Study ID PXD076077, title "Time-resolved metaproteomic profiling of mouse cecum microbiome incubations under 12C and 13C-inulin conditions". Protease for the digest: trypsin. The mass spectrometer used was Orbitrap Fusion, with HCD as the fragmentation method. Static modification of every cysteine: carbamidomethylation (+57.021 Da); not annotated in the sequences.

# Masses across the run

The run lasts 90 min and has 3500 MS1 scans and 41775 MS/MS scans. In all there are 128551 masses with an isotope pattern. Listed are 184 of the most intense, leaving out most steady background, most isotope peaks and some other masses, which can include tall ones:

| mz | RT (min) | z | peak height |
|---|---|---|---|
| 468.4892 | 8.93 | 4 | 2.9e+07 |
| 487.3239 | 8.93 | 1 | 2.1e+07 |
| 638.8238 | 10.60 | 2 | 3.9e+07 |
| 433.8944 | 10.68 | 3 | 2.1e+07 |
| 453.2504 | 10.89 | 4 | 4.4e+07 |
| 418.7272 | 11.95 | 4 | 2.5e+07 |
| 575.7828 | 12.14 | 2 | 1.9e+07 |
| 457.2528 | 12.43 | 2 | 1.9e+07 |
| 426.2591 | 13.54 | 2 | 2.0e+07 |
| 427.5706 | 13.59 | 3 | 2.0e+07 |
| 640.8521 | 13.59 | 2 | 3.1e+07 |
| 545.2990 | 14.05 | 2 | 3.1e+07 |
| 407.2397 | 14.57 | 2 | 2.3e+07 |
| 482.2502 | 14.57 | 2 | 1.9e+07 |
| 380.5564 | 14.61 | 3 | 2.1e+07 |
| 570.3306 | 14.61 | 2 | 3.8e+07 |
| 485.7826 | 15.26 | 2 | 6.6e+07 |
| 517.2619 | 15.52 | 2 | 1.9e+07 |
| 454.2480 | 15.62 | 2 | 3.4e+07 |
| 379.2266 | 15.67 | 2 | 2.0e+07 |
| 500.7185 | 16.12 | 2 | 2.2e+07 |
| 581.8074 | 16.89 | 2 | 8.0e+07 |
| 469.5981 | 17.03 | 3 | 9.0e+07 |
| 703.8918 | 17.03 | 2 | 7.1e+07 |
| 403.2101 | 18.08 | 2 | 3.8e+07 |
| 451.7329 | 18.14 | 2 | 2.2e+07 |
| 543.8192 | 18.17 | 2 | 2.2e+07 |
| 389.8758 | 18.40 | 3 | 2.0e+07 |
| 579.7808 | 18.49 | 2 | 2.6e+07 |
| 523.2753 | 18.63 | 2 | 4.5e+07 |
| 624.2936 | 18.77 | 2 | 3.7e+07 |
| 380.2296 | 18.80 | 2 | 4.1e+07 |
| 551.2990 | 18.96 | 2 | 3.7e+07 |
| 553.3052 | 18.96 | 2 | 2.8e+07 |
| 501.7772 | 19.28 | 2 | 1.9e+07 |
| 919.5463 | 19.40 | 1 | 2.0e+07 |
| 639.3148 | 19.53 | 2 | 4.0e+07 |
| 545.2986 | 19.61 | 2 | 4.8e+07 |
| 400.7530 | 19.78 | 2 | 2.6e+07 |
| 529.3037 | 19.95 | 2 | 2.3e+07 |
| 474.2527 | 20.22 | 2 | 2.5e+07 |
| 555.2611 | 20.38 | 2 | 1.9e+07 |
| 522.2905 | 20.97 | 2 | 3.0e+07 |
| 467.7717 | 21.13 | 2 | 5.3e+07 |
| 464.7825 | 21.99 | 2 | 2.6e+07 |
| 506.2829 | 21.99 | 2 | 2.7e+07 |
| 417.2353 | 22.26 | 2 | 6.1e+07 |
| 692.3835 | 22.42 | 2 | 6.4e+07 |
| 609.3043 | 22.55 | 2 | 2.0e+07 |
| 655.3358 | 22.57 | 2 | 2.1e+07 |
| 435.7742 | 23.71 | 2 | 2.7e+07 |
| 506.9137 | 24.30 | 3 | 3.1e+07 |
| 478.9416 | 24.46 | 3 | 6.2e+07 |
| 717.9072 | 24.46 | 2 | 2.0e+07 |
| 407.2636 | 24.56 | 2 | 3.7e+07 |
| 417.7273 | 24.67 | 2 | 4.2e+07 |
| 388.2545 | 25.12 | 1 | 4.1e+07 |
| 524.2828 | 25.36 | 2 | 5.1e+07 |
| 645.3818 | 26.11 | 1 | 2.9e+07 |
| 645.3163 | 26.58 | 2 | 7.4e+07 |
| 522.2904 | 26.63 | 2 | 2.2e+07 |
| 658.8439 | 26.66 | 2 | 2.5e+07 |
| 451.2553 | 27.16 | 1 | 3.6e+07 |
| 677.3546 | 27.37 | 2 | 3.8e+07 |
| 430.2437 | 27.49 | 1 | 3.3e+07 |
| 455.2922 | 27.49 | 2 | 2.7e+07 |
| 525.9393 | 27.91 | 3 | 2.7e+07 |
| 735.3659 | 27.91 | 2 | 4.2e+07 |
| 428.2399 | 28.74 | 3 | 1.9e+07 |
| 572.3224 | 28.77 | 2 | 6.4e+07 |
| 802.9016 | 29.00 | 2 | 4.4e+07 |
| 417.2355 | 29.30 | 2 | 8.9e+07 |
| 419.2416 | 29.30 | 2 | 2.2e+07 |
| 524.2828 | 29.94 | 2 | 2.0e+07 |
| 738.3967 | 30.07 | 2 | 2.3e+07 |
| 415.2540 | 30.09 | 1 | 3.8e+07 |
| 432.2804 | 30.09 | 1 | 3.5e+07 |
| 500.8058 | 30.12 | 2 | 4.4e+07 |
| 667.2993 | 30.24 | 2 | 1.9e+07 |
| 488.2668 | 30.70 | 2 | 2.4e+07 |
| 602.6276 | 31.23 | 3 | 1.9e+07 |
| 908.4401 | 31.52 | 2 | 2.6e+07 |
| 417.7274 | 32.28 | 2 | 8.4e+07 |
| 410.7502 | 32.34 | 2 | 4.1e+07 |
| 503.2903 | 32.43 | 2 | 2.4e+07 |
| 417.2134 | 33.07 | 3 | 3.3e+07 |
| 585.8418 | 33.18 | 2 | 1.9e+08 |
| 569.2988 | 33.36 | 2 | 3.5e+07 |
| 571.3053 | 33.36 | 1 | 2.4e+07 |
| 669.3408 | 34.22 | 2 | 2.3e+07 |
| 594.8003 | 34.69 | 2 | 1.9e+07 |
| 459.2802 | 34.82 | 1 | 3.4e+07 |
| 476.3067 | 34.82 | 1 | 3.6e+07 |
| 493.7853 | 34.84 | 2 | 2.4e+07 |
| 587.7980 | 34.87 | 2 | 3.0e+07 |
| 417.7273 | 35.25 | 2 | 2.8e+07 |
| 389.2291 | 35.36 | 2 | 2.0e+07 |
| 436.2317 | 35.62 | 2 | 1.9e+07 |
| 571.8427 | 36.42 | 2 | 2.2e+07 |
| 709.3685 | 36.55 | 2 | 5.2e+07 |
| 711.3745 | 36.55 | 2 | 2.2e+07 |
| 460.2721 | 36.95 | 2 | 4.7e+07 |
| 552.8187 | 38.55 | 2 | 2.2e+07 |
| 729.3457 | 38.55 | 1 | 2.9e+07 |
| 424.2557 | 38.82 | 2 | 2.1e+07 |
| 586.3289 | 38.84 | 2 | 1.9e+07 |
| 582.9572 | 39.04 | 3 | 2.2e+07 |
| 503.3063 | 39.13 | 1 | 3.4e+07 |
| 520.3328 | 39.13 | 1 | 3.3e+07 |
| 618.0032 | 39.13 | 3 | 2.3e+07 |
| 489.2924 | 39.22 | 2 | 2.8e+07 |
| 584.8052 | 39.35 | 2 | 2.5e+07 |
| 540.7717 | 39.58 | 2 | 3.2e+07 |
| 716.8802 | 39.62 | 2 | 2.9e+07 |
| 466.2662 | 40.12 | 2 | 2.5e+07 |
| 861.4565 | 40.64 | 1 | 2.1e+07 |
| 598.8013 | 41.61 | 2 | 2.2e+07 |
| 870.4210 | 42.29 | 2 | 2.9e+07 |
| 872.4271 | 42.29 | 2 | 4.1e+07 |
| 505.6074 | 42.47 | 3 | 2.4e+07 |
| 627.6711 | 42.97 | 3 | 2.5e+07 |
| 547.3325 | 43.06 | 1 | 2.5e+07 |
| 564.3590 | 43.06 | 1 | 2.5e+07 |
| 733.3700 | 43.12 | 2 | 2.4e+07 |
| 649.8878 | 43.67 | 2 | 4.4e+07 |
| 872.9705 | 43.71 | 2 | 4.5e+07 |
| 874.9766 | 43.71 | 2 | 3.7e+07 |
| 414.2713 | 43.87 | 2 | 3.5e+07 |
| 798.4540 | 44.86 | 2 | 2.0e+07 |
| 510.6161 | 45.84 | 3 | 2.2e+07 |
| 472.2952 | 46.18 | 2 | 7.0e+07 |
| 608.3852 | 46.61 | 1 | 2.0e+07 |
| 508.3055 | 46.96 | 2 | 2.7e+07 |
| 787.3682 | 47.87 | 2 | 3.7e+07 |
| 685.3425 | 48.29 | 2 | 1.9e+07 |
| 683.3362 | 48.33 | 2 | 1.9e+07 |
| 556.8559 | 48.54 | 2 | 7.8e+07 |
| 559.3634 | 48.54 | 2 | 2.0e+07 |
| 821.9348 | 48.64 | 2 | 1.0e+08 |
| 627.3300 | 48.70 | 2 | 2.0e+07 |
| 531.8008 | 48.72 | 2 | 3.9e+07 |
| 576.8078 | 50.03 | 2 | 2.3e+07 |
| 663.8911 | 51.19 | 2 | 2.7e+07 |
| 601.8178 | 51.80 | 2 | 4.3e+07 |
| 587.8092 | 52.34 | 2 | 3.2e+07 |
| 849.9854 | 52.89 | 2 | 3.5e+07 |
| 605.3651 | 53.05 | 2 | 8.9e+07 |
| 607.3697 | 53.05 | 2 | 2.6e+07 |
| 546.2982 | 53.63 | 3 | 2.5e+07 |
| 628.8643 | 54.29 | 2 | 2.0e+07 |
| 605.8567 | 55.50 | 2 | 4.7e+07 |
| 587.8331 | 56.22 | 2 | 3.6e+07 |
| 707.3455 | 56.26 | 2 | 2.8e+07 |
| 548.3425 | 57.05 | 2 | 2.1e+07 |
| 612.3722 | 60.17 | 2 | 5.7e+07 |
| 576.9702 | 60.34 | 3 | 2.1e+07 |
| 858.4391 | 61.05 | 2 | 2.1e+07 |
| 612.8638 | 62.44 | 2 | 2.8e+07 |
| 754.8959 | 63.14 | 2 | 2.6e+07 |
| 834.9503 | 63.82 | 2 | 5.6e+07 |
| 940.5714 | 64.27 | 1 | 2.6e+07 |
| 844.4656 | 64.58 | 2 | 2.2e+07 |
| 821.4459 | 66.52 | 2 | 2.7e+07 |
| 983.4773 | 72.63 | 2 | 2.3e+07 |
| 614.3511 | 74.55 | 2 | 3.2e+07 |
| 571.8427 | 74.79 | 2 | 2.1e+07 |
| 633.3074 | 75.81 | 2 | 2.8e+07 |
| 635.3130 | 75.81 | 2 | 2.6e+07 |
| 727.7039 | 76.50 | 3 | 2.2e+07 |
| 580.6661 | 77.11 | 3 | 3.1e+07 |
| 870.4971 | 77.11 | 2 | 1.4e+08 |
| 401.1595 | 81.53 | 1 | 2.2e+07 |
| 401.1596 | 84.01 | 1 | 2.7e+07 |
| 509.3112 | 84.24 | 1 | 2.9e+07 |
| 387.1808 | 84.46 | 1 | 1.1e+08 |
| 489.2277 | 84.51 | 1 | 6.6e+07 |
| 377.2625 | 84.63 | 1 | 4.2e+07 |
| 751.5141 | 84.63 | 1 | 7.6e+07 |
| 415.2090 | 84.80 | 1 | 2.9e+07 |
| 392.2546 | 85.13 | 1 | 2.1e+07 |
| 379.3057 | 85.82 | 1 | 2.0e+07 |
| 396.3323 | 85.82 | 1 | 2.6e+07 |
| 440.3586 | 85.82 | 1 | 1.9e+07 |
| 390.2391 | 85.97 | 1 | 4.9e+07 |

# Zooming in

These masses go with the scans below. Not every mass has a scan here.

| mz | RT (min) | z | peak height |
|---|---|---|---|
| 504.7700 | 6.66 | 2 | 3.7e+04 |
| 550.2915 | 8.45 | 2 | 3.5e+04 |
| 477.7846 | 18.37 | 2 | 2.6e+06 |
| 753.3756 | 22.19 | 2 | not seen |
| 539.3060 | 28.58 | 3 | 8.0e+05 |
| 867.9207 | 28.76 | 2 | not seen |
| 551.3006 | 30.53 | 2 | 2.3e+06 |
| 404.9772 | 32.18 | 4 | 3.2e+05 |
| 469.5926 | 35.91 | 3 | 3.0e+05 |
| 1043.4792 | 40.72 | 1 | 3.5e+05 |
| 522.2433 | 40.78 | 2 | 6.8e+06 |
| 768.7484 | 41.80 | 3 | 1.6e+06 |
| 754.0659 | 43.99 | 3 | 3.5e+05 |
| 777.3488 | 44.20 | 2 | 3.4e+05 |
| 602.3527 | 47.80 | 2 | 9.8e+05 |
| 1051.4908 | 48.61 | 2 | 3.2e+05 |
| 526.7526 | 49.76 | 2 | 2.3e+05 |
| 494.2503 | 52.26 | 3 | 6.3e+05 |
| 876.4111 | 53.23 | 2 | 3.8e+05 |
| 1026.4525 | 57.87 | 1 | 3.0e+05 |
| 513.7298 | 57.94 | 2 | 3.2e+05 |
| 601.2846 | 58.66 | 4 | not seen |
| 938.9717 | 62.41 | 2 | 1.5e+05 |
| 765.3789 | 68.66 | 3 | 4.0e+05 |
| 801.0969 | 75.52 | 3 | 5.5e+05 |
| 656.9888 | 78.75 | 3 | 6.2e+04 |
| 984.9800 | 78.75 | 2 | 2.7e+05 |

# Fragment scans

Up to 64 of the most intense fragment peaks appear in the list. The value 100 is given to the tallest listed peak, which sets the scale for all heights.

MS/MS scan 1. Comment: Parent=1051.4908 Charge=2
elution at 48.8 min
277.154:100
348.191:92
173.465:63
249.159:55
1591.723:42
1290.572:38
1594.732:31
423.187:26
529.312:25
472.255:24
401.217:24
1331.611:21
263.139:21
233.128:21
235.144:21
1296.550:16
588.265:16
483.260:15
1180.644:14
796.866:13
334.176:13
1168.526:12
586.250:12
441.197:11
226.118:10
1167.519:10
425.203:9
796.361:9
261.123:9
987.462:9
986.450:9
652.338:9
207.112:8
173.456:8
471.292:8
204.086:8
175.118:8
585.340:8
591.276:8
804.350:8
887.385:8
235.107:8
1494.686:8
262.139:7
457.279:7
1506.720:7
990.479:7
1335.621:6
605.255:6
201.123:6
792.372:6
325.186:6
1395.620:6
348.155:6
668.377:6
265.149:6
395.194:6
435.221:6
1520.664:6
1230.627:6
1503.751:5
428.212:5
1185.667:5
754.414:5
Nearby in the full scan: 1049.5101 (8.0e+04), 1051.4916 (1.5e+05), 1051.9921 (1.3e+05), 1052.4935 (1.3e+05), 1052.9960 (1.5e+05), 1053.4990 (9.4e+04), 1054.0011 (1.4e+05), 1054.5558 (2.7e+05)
Fragment annotation: y2 262.139; y3 425.203; y4 588.265; y11 1331.611; y13 1591.723; y13(2+) 796.361; b2 277.154; b3 348.191; b10-H2O 1168.526; a2 249.159; internal PYS 348.155; internal PYSEQ 605.255; y13(2+) M+1 796.866
Candidates:
1. LYAYPYSEQAQTVYYDK 99%

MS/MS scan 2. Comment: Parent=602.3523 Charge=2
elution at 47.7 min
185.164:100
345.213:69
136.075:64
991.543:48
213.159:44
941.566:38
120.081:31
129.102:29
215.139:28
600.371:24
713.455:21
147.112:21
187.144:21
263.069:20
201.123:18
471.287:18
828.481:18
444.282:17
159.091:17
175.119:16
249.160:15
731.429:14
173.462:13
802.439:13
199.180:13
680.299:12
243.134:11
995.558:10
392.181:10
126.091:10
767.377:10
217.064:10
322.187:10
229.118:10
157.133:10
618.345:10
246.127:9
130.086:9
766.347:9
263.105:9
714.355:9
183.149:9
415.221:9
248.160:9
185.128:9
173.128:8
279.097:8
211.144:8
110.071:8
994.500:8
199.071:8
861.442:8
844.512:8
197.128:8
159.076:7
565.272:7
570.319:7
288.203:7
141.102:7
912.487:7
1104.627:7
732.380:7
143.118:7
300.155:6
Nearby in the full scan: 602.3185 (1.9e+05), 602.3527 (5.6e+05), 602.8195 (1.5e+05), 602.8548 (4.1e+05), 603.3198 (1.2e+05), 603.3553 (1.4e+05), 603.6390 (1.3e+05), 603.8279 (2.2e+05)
Fragment annotation: y1 147.112; y2 248.160; y3 345.213; y4 444.282; y6 600.371; y7 713.455; y8 828.481; y9 991.543; y10 1104.627; b2 213.159; y1-H2O 129.102; y1-NH3 130.086; a2 185.164; internal VP 197.128; internal DL-CO 201.123; internal DL 229.118; internal YD 279.097; internal LYD 392.181; immonium Y 136.075
Candidates:
1. VLYDLGVVPTK 99%
Looks chimeric with: M[+15.9949]DPLIQELTK [z=2] - b2 263.069; y5 618.345; y6 731.429; y7 844.512; y8 941.566

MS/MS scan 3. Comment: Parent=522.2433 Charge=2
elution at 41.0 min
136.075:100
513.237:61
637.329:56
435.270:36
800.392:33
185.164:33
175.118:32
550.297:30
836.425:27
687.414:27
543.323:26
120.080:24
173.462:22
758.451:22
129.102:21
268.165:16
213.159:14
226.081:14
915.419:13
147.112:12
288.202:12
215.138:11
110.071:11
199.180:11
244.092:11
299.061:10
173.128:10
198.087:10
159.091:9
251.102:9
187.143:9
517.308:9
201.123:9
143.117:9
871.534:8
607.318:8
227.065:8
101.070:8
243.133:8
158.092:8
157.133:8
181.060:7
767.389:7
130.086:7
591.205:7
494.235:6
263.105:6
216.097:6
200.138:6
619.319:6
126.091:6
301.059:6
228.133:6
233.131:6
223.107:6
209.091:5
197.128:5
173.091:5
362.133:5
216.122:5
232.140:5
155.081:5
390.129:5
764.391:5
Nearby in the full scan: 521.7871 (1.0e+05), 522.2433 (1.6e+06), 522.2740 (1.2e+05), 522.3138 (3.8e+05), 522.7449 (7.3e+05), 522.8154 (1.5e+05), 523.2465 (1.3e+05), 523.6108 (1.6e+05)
Fragment annotation: y1 175.118; y2 288.202; y3 435.270; y4 550.297; y5 637.329; y6 800.392; y7 915.419; b2 244.092; y1-NH3 158.092; y5-H2O 619.319; b2-H2O 226.081; b2-NH3 227.065; b3-NH3 390.129; b5-H2O 591.205; a1 101.070; a2 216.097; precursor-H2O(2+) 513.237; internal YS-CO 223.107; internal YS 251.102; immonium F 120.080; immonium Y 136.075
Candidates:
1. QDYSDFLR 99%

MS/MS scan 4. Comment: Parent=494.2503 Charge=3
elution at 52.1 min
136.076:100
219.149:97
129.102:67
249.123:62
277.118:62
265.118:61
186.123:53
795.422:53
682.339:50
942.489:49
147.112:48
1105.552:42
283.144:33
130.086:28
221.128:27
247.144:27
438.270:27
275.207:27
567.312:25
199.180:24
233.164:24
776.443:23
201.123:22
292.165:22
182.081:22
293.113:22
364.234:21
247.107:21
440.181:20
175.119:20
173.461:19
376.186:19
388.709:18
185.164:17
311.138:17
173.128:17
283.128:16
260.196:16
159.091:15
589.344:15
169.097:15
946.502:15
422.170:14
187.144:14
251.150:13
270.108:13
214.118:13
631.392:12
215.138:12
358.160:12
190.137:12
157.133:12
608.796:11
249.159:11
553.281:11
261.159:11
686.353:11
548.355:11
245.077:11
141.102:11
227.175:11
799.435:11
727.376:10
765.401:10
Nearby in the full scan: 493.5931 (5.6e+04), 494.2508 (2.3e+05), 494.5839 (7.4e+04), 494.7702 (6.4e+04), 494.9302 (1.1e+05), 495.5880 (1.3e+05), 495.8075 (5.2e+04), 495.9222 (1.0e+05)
Fragment annotation: y1 147.112; y2 275.207; y3 438.270; y4 567.312; y5 682.339; y6 795.422; y7 942.489; y8 1105.552; y8(2+) 553.281; b2 247.144; b3 376.186; y1-H2O 129.102; y1-NH3 130.086; y9-H2O(2+) 608.796; a2 219.149; internal LDE 358.160; internal FEY-H2O 422.170; internal FEY 440.181; immonium Y 136.076
Candidates:
1. VFEYFLDEYKK 99%

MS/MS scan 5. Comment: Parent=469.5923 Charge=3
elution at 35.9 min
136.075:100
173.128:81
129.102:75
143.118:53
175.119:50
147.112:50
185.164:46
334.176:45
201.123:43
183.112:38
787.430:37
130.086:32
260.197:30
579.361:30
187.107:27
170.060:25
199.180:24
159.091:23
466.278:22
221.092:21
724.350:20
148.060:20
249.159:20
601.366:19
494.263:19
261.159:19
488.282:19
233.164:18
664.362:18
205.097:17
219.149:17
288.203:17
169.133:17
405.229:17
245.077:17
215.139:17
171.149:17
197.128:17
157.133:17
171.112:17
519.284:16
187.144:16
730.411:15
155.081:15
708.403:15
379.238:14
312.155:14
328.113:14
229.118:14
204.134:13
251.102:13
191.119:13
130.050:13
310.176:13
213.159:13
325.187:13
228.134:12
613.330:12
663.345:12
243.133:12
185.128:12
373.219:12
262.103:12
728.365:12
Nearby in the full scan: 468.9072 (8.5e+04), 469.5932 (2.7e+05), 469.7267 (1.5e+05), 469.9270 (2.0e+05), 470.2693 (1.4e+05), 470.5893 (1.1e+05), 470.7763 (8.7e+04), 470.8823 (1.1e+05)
Fragment annotation: y1 175.119; y3 466.278; y4 579.361; y5 708.403; y6(2+) 405.229; y8(2+) 519.284; immonium Y 136.075
Candidates:
1. QAGLLDTELYKR 99%

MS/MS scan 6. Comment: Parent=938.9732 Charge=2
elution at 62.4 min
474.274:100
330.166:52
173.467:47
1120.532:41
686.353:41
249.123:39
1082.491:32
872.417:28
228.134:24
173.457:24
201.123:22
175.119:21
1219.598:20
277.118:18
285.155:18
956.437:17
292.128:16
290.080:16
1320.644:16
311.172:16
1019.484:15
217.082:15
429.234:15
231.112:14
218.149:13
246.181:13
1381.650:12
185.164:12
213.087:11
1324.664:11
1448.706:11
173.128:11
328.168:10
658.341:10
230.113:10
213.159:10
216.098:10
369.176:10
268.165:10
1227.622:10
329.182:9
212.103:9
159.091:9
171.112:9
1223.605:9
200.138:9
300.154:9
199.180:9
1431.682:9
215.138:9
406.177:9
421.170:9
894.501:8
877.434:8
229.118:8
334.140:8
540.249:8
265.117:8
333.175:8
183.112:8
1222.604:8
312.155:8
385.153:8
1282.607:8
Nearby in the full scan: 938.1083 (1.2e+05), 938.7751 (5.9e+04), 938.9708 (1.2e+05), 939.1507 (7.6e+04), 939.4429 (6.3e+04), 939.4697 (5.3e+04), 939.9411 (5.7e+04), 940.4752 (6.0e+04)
Fragment annotation: y2 246.181; y4 474.274; y6 686.353; y8 872.417; y9 1019.484; y10 1120.532; y11 1219.598; y12 1320.644; y13 1448.706; b2 217.082; b3 330.166; b4 429.234; b6 658.341; y13-NH3 1431.682; b3-H2O 312.155; internal VQT-H2O 311.172; internal PMV 328.168; internal VQT 329.182; internal FGE 334.140; internal PDPMV 540.249
Candidates:
1. TDIVQTVTFGEPDPMVK 99%

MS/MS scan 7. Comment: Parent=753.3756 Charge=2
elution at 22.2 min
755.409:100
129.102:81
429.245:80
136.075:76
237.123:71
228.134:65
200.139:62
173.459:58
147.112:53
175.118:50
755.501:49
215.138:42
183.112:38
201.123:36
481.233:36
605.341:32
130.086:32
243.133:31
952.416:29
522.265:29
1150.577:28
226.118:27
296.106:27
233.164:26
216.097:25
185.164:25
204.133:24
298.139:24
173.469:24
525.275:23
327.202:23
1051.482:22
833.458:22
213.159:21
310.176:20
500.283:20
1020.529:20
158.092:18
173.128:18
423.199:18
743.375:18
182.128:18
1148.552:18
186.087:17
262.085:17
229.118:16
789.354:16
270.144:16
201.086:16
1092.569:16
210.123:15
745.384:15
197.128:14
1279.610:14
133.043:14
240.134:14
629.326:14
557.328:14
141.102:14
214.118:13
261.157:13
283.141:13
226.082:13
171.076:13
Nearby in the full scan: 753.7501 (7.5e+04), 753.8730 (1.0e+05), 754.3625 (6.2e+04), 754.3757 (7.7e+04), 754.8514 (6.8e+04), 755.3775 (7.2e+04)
Fragment annotation: y1 147.112; y2 204.133; y4 429.245; y5 500.283; y6 629.326; y7 789.354; y8 952.416; y9 1051.482; b2 228.134; b3 327.202; y1-H2O 129.102; y1-NH3 130.086; b2-H2O 210.123; b3-NH3 310.176; a2 200.139; internal PQG 283.141; internal EAP 298.139; immonium C(cam) 133.043; immonium Y 136.075
Candidates:
1. QVVQVYCEAPQGK 99%

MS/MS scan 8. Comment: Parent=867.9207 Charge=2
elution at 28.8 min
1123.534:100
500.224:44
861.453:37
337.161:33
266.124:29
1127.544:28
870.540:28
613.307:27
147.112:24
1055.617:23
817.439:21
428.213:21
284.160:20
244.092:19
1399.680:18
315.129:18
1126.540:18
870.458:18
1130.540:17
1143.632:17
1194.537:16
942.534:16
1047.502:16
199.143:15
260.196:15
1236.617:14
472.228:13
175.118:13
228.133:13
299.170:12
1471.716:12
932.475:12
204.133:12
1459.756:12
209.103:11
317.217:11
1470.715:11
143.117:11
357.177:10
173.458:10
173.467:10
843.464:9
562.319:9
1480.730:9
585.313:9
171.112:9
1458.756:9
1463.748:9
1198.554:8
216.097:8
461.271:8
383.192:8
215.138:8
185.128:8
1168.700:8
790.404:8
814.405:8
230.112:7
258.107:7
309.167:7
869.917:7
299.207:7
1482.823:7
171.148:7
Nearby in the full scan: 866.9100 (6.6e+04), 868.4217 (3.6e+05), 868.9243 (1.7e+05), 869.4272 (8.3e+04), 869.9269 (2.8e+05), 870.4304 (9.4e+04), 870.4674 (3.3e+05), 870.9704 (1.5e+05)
Fragment annotation: y1 147.112; y3 317.217; y5 461.271; y6 562.319; y8 790.404; y10 932.475; y11 1047.502; y12 1194.537; b2 185.128; b3 299.170; b4 428.213; y3-H2O 299.207; y12-CH4SO 1130.540
Candidates:
1. LANEIM[+15.9949]DAANNTGSAVK 99%

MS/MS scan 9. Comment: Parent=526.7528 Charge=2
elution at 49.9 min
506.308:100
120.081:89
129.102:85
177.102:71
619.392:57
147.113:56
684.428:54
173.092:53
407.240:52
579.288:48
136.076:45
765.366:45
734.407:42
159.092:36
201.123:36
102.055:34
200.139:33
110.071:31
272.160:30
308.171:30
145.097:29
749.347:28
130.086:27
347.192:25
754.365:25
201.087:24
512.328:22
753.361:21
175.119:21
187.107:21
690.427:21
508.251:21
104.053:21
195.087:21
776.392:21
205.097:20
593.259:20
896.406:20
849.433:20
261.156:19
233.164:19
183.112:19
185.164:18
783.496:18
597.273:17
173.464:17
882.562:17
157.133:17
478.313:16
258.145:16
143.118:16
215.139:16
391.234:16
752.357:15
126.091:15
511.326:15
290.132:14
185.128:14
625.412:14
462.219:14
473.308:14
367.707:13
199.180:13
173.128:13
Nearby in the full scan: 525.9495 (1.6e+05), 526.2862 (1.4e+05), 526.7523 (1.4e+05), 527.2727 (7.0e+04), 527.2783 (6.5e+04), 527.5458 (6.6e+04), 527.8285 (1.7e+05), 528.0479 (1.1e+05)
Fragment annotation: y1 175.119; y4 508.251; y5 579.288; y6 765.366; y7 896.406; b7 749.347; a2 129.102; immonium E 102.055; immonium M 104.053; immonium F 120.081; immonium W 159.092
Candidates:
1. GVMWAFGER 99%

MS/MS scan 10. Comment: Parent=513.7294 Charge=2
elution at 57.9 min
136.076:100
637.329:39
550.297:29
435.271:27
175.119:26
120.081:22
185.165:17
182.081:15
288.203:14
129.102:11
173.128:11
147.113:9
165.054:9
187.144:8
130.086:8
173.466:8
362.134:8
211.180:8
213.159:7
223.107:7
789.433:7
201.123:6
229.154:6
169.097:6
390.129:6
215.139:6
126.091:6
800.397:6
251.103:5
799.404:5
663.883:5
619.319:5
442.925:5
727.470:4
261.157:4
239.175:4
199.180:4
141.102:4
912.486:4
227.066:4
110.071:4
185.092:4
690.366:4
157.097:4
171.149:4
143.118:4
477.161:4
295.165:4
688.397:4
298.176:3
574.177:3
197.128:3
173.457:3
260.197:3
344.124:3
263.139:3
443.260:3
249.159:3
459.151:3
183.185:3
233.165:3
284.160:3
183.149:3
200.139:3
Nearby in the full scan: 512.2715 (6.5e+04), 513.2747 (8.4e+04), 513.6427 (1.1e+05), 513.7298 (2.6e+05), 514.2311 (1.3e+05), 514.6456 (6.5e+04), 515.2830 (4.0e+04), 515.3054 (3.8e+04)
Relative to scan 3, this peptide measures about 17.03 Da lighter. Shared peaks include that scan's y1, y2, y3, y4, y5 and y6. Moved by the same mass: scan 3's b2 to 227.066.
Fragment annotation: y1 175.119; y2 288.203; y3 435.271; y4 550.297; y5 637.329; y6 800.397; b2 227.066; b3 390.129; b4 477.161; y5-H2O 619.319; b4-H2O 459.151; b5-H2O 574.177; a3 362.134; internal YS-CO 223.107; internal YS 251.103; immonium F 120.081; immonium Y 136.076
Candidates:
1. [-17.0265]-QDYSDFLR 99%

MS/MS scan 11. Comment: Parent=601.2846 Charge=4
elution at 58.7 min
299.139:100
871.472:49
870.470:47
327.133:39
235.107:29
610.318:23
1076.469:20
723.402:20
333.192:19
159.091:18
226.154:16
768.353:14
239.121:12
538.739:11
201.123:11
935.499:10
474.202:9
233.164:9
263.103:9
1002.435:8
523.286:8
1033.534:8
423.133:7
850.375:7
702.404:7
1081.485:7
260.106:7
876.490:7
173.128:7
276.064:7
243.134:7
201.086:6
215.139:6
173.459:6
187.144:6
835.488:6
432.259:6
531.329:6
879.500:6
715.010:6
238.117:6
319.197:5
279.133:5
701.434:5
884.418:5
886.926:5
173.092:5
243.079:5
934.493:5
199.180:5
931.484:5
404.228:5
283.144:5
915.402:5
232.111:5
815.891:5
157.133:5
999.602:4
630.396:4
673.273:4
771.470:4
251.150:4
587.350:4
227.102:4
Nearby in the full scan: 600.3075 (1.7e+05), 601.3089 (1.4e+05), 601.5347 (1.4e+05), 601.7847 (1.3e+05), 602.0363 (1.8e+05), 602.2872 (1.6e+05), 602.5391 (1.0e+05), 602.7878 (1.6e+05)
Fragment annotation: y2 333.192; y3 404.228; y7 850.375; y9 1076.469; y9(2+) 538.739; y14(2+) 815.891; y15(2+) 884.418; y18(3+) 715.010; y19(3+) 768.353; b2 260.106; a2 232.111; immonium W 159.091
Candidates:
1. VCDFLHLESPKPEADMEAWK 90%

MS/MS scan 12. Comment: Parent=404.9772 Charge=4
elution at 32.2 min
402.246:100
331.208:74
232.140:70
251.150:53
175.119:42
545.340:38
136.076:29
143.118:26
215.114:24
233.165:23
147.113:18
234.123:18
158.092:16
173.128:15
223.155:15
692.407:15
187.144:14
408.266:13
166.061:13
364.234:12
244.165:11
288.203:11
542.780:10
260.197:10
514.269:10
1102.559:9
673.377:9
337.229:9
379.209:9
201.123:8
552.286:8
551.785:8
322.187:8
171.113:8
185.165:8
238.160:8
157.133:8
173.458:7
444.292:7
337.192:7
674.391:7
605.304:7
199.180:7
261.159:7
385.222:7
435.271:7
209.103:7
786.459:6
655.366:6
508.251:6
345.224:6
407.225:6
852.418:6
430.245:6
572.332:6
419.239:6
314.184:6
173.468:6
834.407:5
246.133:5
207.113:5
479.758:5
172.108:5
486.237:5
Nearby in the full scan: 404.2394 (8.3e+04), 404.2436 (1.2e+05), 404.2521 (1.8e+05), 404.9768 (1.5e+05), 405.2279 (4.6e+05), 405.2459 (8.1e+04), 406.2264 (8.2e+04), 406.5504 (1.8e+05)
Fragment annotation: y1 175.119; y2 232.140; y3 331.208; y4 402.246; b2 251.150; b3 364.234; b4 435.271; b5 572.332; b6 673.377; b6(2+) 337.192; b7 786.459; b9(2+) 479.758; b11 1102.559; b11(2+) 551.785; y1-NH3 158.092; y2-NH3 215.114; y3-NH3 314.184; y4-NH3 385.222; b6-H2O 655.366; b10-H2O(2+) 514.269; b11-H2O(2+) 542.780; a2 223.155; internal GL-CO 143.118; internal GL 171.113; internal AH 209.103; internal HLA 322.187; b11(2+) M+1 552.286
Candidates:
1. LHLAHTLN[+0.9840]GSGLAVGR 95%

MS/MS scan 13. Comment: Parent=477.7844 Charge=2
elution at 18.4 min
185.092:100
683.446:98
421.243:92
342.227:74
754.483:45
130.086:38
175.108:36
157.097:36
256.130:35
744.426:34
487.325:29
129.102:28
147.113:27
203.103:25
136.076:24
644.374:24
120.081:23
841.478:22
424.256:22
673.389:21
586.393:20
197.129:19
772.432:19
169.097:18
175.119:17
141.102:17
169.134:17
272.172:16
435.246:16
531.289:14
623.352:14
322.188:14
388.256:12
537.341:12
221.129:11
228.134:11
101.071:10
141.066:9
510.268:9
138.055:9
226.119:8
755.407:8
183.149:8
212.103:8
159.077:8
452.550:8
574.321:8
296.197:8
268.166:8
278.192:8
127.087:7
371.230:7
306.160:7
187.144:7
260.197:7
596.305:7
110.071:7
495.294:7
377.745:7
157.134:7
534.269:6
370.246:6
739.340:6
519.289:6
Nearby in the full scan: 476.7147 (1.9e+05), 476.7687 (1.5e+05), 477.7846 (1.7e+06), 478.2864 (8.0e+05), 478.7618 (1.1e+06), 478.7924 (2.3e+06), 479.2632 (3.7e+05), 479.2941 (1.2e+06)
Fragment annotation: none
Candidates: none found

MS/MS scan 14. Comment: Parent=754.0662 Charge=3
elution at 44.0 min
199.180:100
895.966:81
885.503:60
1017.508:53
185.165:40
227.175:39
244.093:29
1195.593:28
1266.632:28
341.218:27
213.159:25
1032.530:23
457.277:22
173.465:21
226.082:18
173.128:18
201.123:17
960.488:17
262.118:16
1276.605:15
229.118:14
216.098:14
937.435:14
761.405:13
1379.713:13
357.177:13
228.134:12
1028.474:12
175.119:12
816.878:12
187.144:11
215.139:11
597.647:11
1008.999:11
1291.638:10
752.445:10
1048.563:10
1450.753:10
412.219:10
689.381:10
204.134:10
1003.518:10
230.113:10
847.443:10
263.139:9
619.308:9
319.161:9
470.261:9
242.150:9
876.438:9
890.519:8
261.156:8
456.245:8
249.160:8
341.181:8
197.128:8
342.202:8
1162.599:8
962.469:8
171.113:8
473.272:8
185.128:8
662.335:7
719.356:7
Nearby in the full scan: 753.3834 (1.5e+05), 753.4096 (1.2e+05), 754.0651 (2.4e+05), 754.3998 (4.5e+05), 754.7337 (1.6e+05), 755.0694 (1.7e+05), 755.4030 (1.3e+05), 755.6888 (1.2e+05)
Fragment annotation: y5 619.308; y7 876.438; y9 1032.530; y10 1195.593; y11 1266.632; y12 1379.713; y13 1450.753; y14(2+) 761.405; y16(2+) 847.443; y17(2+) 895.966; y18(2+) 960.488; y19(2+) 1017.508; b2 227.175; b3 341.218; b4 470.261; y19-NH3(2+) 1008.999; b11-NH3 1048.563; a2 199.180; internal AL 185.128; internal VD[+14.0157]-CO 201.123; internal QS 216.098; internal NE-H2O 226.082; internal IN 228.134; internal VD[+14.0157] 229.118; internal NE 244.093; internal PTAA 341.181; internal INE 357.177; internal PTAAA 412.219
Candidates:
1. IINEPTAAALAYGVD[+14.0157]KEQSQK 70%
2. IINEPTAAALAYGVDK[+14.0157]EQSQK 15%
3. IINEPTAAALAYGVDKE[+14.0157]QSQK 5%

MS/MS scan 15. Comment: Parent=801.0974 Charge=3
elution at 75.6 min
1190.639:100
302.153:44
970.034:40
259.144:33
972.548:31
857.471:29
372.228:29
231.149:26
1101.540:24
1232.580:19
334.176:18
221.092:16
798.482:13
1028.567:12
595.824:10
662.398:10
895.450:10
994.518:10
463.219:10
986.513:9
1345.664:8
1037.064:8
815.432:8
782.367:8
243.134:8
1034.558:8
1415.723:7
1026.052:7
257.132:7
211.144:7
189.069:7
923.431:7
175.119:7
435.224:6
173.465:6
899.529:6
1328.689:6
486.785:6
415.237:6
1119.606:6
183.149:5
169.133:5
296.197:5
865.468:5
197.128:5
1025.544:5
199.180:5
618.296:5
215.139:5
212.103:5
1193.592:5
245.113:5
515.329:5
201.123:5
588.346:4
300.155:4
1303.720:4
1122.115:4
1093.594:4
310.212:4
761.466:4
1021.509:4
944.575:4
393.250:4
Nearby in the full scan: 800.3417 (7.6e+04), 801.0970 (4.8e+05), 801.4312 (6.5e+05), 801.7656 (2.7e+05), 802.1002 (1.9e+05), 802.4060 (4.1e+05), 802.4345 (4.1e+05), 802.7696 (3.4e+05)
Fragment annotation: y1 175.119; y5 588.346; y7 798.482; y8 899.529; y9 1028.567; y11 1328.689; y12 1415.723; y14(2+) 815.432; y17(2+) 970.034; y18(2+) 1034.558; y20(2+) 1119.606; b2 221.092; b3 334.176; b4 463.219; y18-H2O(2+) 1025.544; y18-NH3(2+) 1026.052; a4 435.224; internal GIE 300.155; internal PLV 310.212
Candidates:
1. YGIEPLVTLSHYETPLSLVNR 99%

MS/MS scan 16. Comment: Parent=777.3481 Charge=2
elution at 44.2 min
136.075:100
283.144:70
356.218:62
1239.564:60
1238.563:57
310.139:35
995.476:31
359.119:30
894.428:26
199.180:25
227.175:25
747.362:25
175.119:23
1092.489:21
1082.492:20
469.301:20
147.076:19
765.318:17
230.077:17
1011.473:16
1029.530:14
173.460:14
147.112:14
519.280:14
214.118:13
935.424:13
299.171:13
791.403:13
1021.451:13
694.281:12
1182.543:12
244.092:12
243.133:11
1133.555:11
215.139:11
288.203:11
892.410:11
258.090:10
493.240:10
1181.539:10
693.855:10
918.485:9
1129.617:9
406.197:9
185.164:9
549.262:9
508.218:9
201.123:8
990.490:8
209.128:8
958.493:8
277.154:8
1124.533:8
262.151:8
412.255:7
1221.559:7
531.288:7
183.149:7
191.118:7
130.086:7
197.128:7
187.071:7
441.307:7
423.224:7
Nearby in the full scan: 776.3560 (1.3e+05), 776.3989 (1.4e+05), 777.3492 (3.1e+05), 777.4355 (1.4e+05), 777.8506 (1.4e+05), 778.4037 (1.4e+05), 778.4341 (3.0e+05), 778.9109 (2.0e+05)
Fragment annotation: y1 147.112; y5 508.218; y7 694.281; y8 765.318; y10 935.424; y11 1082.492; b2 230.077; b3 359.119; y1-NH3 130.086
Candidates:
1. DNEIFGIAGESGCGK 90%

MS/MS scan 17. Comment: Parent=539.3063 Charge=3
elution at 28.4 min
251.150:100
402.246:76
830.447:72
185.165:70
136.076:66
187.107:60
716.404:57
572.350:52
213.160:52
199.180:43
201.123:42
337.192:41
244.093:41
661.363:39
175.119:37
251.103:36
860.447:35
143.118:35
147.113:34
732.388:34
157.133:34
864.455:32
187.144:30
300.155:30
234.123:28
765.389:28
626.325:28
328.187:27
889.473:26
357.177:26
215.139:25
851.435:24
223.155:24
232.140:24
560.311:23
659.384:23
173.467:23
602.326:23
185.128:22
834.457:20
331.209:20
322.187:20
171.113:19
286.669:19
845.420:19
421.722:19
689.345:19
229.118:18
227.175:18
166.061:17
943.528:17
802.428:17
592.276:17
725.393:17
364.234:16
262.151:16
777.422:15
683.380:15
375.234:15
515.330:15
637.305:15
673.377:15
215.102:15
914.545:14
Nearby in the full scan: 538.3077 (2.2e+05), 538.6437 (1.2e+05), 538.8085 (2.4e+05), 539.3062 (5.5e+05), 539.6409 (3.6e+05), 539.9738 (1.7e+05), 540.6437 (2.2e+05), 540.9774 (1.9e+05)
Relative to scan 12, this peptide measures about 0.98 Da lighter. The peaks in common include scan 12's b2, b3, b6, b6(2+), y1, y2, y3 and y4.
Fragment annotation: y1 175.119; y2 232.140; y3 331.209; y4 402.246; y5 515.330; y6 572.350; y7 659.384; y8 716.404; y9 830.447; y10 943.528; y14(2+) 683.380; b2 251.150; b3 364.234; b5(2+) 286.669; b6 673.377; b6(2+) 337.192; b6-H2O(2+) 328.187; a2 223.155; internal HLA 322.187
Candidates:
1. LHLAHTLNGSGLAVGR 99%

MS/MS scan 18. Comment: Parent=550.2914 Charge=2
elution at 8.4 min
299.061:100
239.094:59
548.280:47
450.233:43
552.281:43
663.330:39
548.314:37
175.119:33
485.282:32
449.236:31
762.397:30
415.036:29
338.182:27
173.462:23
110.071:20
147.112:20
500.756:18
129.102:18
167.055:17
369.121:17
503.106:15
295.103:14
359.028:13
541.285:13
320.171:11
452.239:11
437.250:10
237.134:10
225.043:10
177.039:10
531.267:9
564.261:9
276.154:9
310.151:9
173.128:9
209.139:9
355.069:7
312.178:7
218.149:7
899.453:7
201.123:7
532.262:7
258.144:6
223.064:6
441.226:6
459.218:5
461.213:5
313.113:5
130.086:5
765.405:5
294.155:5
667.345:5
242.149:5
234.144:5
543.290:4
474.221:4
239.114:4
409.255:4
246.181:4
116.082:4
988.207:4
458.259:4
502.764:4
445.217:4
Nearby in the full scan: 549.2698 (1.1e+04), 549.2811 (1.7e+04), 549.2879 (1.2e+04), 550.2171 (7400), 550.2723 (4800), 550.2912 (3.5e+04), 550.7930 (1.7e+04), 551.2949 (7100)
Fragment annotation: y1 175.119; y2 312.178; y3 449.236; y4 564.261; y5 663.330; y6 762.397; y7 899.453; y7(2+) 450.233; y8(2+) 500.756; b2 201.123; b3 338.182; b4 437.250; y7-H2O(2+) 441.226; b3-H2O 320.171; a2 173.128; a4 409.255; precursor-H2O(2+) 541.285; immonium H 110.071
Candidates:
1. VTHVVDHHR 99%

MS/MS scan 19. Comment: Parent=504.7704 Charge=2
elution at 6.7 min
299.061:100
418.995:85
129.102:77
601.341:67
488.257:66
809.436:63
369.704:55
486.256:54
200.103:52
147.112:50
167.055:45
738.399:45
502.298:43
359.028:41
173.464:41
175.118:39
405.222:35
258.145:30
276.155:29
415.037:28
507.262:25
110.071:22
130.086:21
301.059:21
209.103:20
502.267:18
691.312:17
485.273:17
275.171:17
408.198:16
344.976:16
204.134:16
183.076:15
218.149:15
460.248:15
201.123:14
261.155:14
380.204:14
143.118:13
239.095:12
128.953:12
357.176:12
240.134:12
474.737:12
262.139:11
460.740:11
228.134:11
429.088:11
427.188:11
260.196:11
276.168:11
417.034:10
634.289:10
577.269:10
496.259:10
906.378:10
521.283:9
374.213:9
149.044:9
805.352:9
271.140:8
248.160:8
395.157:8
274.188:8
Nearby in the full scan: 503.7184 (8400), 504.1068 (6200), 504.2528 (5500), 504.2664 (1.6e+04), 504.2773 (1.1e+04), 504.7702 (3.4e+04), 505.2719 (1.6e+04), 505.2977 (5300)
Fragment annotation: y1 175.118; y4 374.213; y5 488.257; y6 601.341; y7 738.399; y7(2+) 369.704; y8 809.436; y8(2+) 405.222; b2 200.103; b3 271.140; b4 408.198; b5 521.283; y9-NH3(2+) 460.740; b2-NH3 183.076; a4 380.204; precursor-NH3(2+) 496.259; immonium H 110.071
Candidates:
1. AQAHINAGAR 99%

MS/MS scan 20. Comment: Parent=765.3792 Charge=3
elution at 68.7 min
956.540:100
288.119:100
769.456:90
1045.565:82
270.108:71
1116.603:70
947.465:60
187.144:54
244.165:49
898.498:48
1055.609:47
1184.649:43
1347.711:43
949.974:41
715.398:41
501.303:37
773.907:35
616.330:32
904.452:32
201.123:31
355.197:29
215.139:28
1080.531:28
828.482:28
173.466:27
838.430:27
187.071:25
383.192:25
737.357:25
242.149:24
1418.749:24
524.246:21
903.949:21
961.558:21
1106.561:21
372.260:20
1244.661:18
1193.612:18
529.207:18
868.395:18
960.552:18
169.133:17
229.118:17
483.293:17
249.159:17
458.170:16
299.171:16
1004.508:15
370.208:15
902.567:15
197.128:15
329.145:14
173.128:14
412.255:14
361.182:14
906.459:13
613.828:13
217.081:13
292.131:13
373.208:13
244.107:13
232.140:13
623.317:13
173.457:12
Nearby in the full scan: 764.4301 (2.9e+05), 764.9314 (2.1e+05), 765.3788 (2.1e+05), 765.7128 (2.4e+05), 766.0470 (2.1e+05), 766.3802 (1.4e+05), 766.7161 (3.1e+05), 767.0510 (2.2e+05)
Fragment annotation: y2 244.165; y3 372.260; y4 501.303; y5 616.330; y6 715.398; y7 828.482; y9 956.540; y10 1055.609; y11 1184.649; y12 1347.711; y13 1418.749; y15(2+) 773.907; y16(2+) 838.430; y17(2+) 903.949; y18(2+) 947.465; b2 187.071; b3 288.119; y4-H2O 483.293; y4-H2O(2+) 242.149; b3-H2O 270.108; b4-H2O 383.192; internal LS-CO 173.128; internal TL-CO 187.144; internal TL-H2O 197.128; internal LS 201.123; internal TL 215.139; internal DT 217.081; internal EV 229.118; internal EGAA 329.145; internal EKP 355.197; y17(2+) M+1 904.452
Candidates:
1. ADTLSMEGAAYEVGAIVDEKPK 99%
Looks chimeric with: LGIQAFEPVLVEGR [z=2] - y2 232.140; y3 361.182; b4 412.255; y7 769.456; y8 898.498; y9 1045.565; y10 1116.603; y11 1244.661

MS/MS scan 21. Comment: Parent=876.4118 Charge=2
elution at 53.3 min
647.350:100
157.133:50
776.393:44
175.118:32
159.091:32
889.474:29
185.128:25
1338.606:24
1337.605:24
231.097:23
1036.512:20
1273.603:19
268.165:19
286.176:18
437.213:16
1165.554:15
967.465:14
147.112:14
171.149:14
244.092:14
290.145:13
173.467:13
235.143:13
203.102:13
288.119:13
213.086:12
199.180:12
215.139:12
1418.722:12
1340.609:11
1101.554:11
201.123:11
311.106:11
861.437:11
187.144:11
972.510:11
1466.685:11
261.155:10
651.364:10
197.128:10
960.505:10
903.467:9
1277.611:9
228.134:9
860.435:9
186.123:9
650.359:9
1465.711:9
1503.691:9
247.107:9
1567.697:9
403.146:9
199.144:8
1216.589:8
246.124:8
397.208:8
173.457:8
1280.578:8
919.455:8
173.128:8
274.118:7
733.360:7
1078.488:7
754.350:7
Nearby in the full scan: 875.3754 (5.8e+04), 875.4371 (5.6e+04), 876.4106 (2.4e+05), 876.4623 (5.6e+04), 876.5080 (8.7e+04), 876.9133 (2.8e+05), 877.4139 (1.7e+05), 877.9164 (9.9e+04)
Fragment annotation: y1 175.118; y2 290.145; y3 437.213; y5 647.350; y6 776.393; y7 889.474; y8 1036.512; y9 1165.554; y10 1280.578; y11 1337.605; y13 1567.697; b2 185.128; b3 286.176; y8-CH4SO 972.510; y9-CH4SO 1101.554; y10-CH4SO 1216.589; y11-CH4SO 1273.603; y13-CH4SO 1503.691; b3-H2O 268.165; b4-H2O 397.208; a2 157.133; internal IT-CO 187.144; internal IT-H2O 197.128; internal TE-CO 203.102; internal TE-H2O 213.086; internal IT 215.139; internal TE 231.097; internal TEG 288.119; internal TEGD 403.146; y11 M+1 1338.606
Candidates:
1. AITEGDEM[+15.9949]IEPLFDR 99%

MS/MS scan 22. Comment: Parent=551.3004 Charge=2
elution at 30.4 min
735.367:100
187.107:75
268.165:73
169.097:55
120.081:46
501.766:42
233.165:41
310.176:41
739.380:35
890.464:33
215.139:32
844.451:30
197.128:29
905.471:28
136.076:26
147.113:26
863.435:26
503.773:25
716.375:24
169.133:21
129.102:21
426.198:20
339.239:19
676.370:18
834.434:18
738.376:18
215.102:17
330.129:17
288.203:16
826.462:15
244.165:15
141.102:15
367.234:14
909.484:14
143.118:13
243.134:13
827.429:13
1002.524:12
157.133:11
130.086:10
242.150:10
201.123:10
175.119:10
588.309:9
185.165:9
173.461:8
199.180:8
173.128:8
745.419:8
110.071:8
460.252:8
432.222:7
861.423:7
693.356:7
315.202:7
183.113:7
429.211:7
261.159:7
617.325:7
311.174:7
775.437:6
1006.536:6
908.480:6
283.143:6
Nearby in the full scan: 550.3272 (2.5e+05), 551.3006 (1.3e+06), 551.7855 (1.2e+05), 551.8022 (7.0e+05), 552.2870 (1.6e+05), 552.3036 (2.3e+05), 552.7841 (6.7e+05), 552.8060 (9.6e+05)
Fragment annotation: y1 147.113; y2 310.176; y6 735.367; y7 834.434; y8 905.471; y9 1002.524; y9(2+) 501.766; b2 197.128; b3 268.165; b4 367.234; y1-H2O 129.102; y1-NH3 130.086; a2 169.133; a4 339.239; internal VPN 311.174; internal PNVD 426.198; immonium Y 136.076
Candidates:
1. VPAVPNVDYK 99%

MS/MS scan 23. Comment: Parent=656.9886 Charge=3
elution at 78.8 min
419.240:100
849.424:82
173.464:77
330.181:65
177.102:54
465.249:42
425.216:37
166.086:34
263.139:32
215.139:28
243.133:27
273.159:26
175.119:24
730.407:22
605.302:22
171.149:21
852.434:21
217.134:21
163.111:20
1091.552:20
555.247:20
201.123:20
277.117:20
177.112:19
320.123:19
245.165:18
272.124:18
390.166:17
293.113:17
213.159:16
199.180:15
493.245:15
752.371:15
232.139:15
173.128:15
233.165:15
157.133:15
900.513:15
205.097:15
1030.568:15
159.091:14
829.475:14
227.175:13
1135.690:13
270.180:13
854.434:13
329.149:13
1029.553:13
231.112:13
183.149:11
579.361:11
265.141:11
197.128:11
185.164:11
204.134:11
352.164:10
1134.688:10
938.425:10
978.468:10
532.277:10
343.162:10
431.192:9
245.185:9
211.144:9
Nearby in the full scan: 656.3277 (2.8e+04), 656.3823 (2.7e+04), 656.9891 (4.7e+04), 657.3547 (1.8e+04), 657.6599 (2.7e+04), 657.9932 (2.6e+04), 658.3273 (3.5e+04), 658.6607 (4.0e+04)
Fragment annotation: y1 175.119; y3 419.240; y5 605.302; y6 752.371; y7 849.424; y7(2+) 425.216; y8 978.468; y9 1091.552; b2 205.097; b3 320.123; a2 177.102; internal PFAD 431.192
Candidates:
1. GFDMNTLVIEPFADPFR 99%

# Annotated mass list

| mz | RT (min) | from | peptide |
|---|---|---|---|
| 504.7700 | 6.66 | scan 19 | AQAHINAGAR |
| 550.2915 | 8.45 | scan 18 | VTHVVDHHR |
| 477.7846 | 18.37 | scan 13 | not assigned |
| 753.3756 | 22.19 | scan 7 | QVVQVYCEAPQGK |
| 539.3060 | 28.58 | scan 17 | LHLAHTLNGSGLAVGR |
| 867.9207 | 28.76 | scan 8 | LANEIM[+15.9949]DAANNTGSAVK |
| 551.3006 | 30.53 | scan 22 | VPAVPNVDYK |
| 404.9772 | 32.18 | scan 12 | LHLAHTLN[+0.9840]GSGLAVGR |
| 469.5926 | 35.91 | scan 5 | QAGLLDTELYKR |
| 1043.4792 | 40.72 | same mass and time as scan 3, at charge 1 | QDYSDFLR |
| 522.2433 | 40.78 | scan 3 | QDYSDFLR |
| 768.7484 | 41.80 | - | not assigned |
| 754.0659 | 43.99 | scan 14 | IINEPTAAALAYGVD[+14.0157]KEQSQK (site uncertain) |
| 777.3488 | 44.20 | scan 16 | DNEIFGIAGESGCGK |
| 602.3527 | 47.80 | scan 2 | VLYDLGVVPTK |
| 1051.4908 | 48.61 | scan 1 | LYAYPYSEQAQTVYYDK |
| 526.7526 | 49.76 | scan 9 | GVMWAFGER |
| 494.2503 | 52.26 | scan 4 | VFEYFLDEYKK |
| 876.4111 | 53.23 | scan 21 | AITEGDEM[+15.9949]IEPLFDR |
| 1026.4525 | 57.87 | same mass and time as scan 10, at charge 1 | [-17.0265]-QDYSDFLR |
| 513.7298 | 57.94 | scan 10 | [-17.0265]-QDYSDFLR |
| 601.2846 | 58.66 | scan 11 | VCDFLHLESPKPEADMEAWK |
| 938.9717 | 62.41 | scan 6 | TDIVQTVTFGEPDPMVK |
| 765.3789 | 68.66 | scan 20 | ADTLSMEGAAYEVGAIVDEKPK |
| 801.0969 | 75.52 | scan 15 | YGIEPLVTLSHYETPLSLVNR |
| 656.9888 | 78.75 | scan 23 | GFDMNTLVIEPFADPFR |
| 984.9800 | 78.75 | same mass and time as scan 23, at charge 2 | GFDMNTLVIEPFADPFR |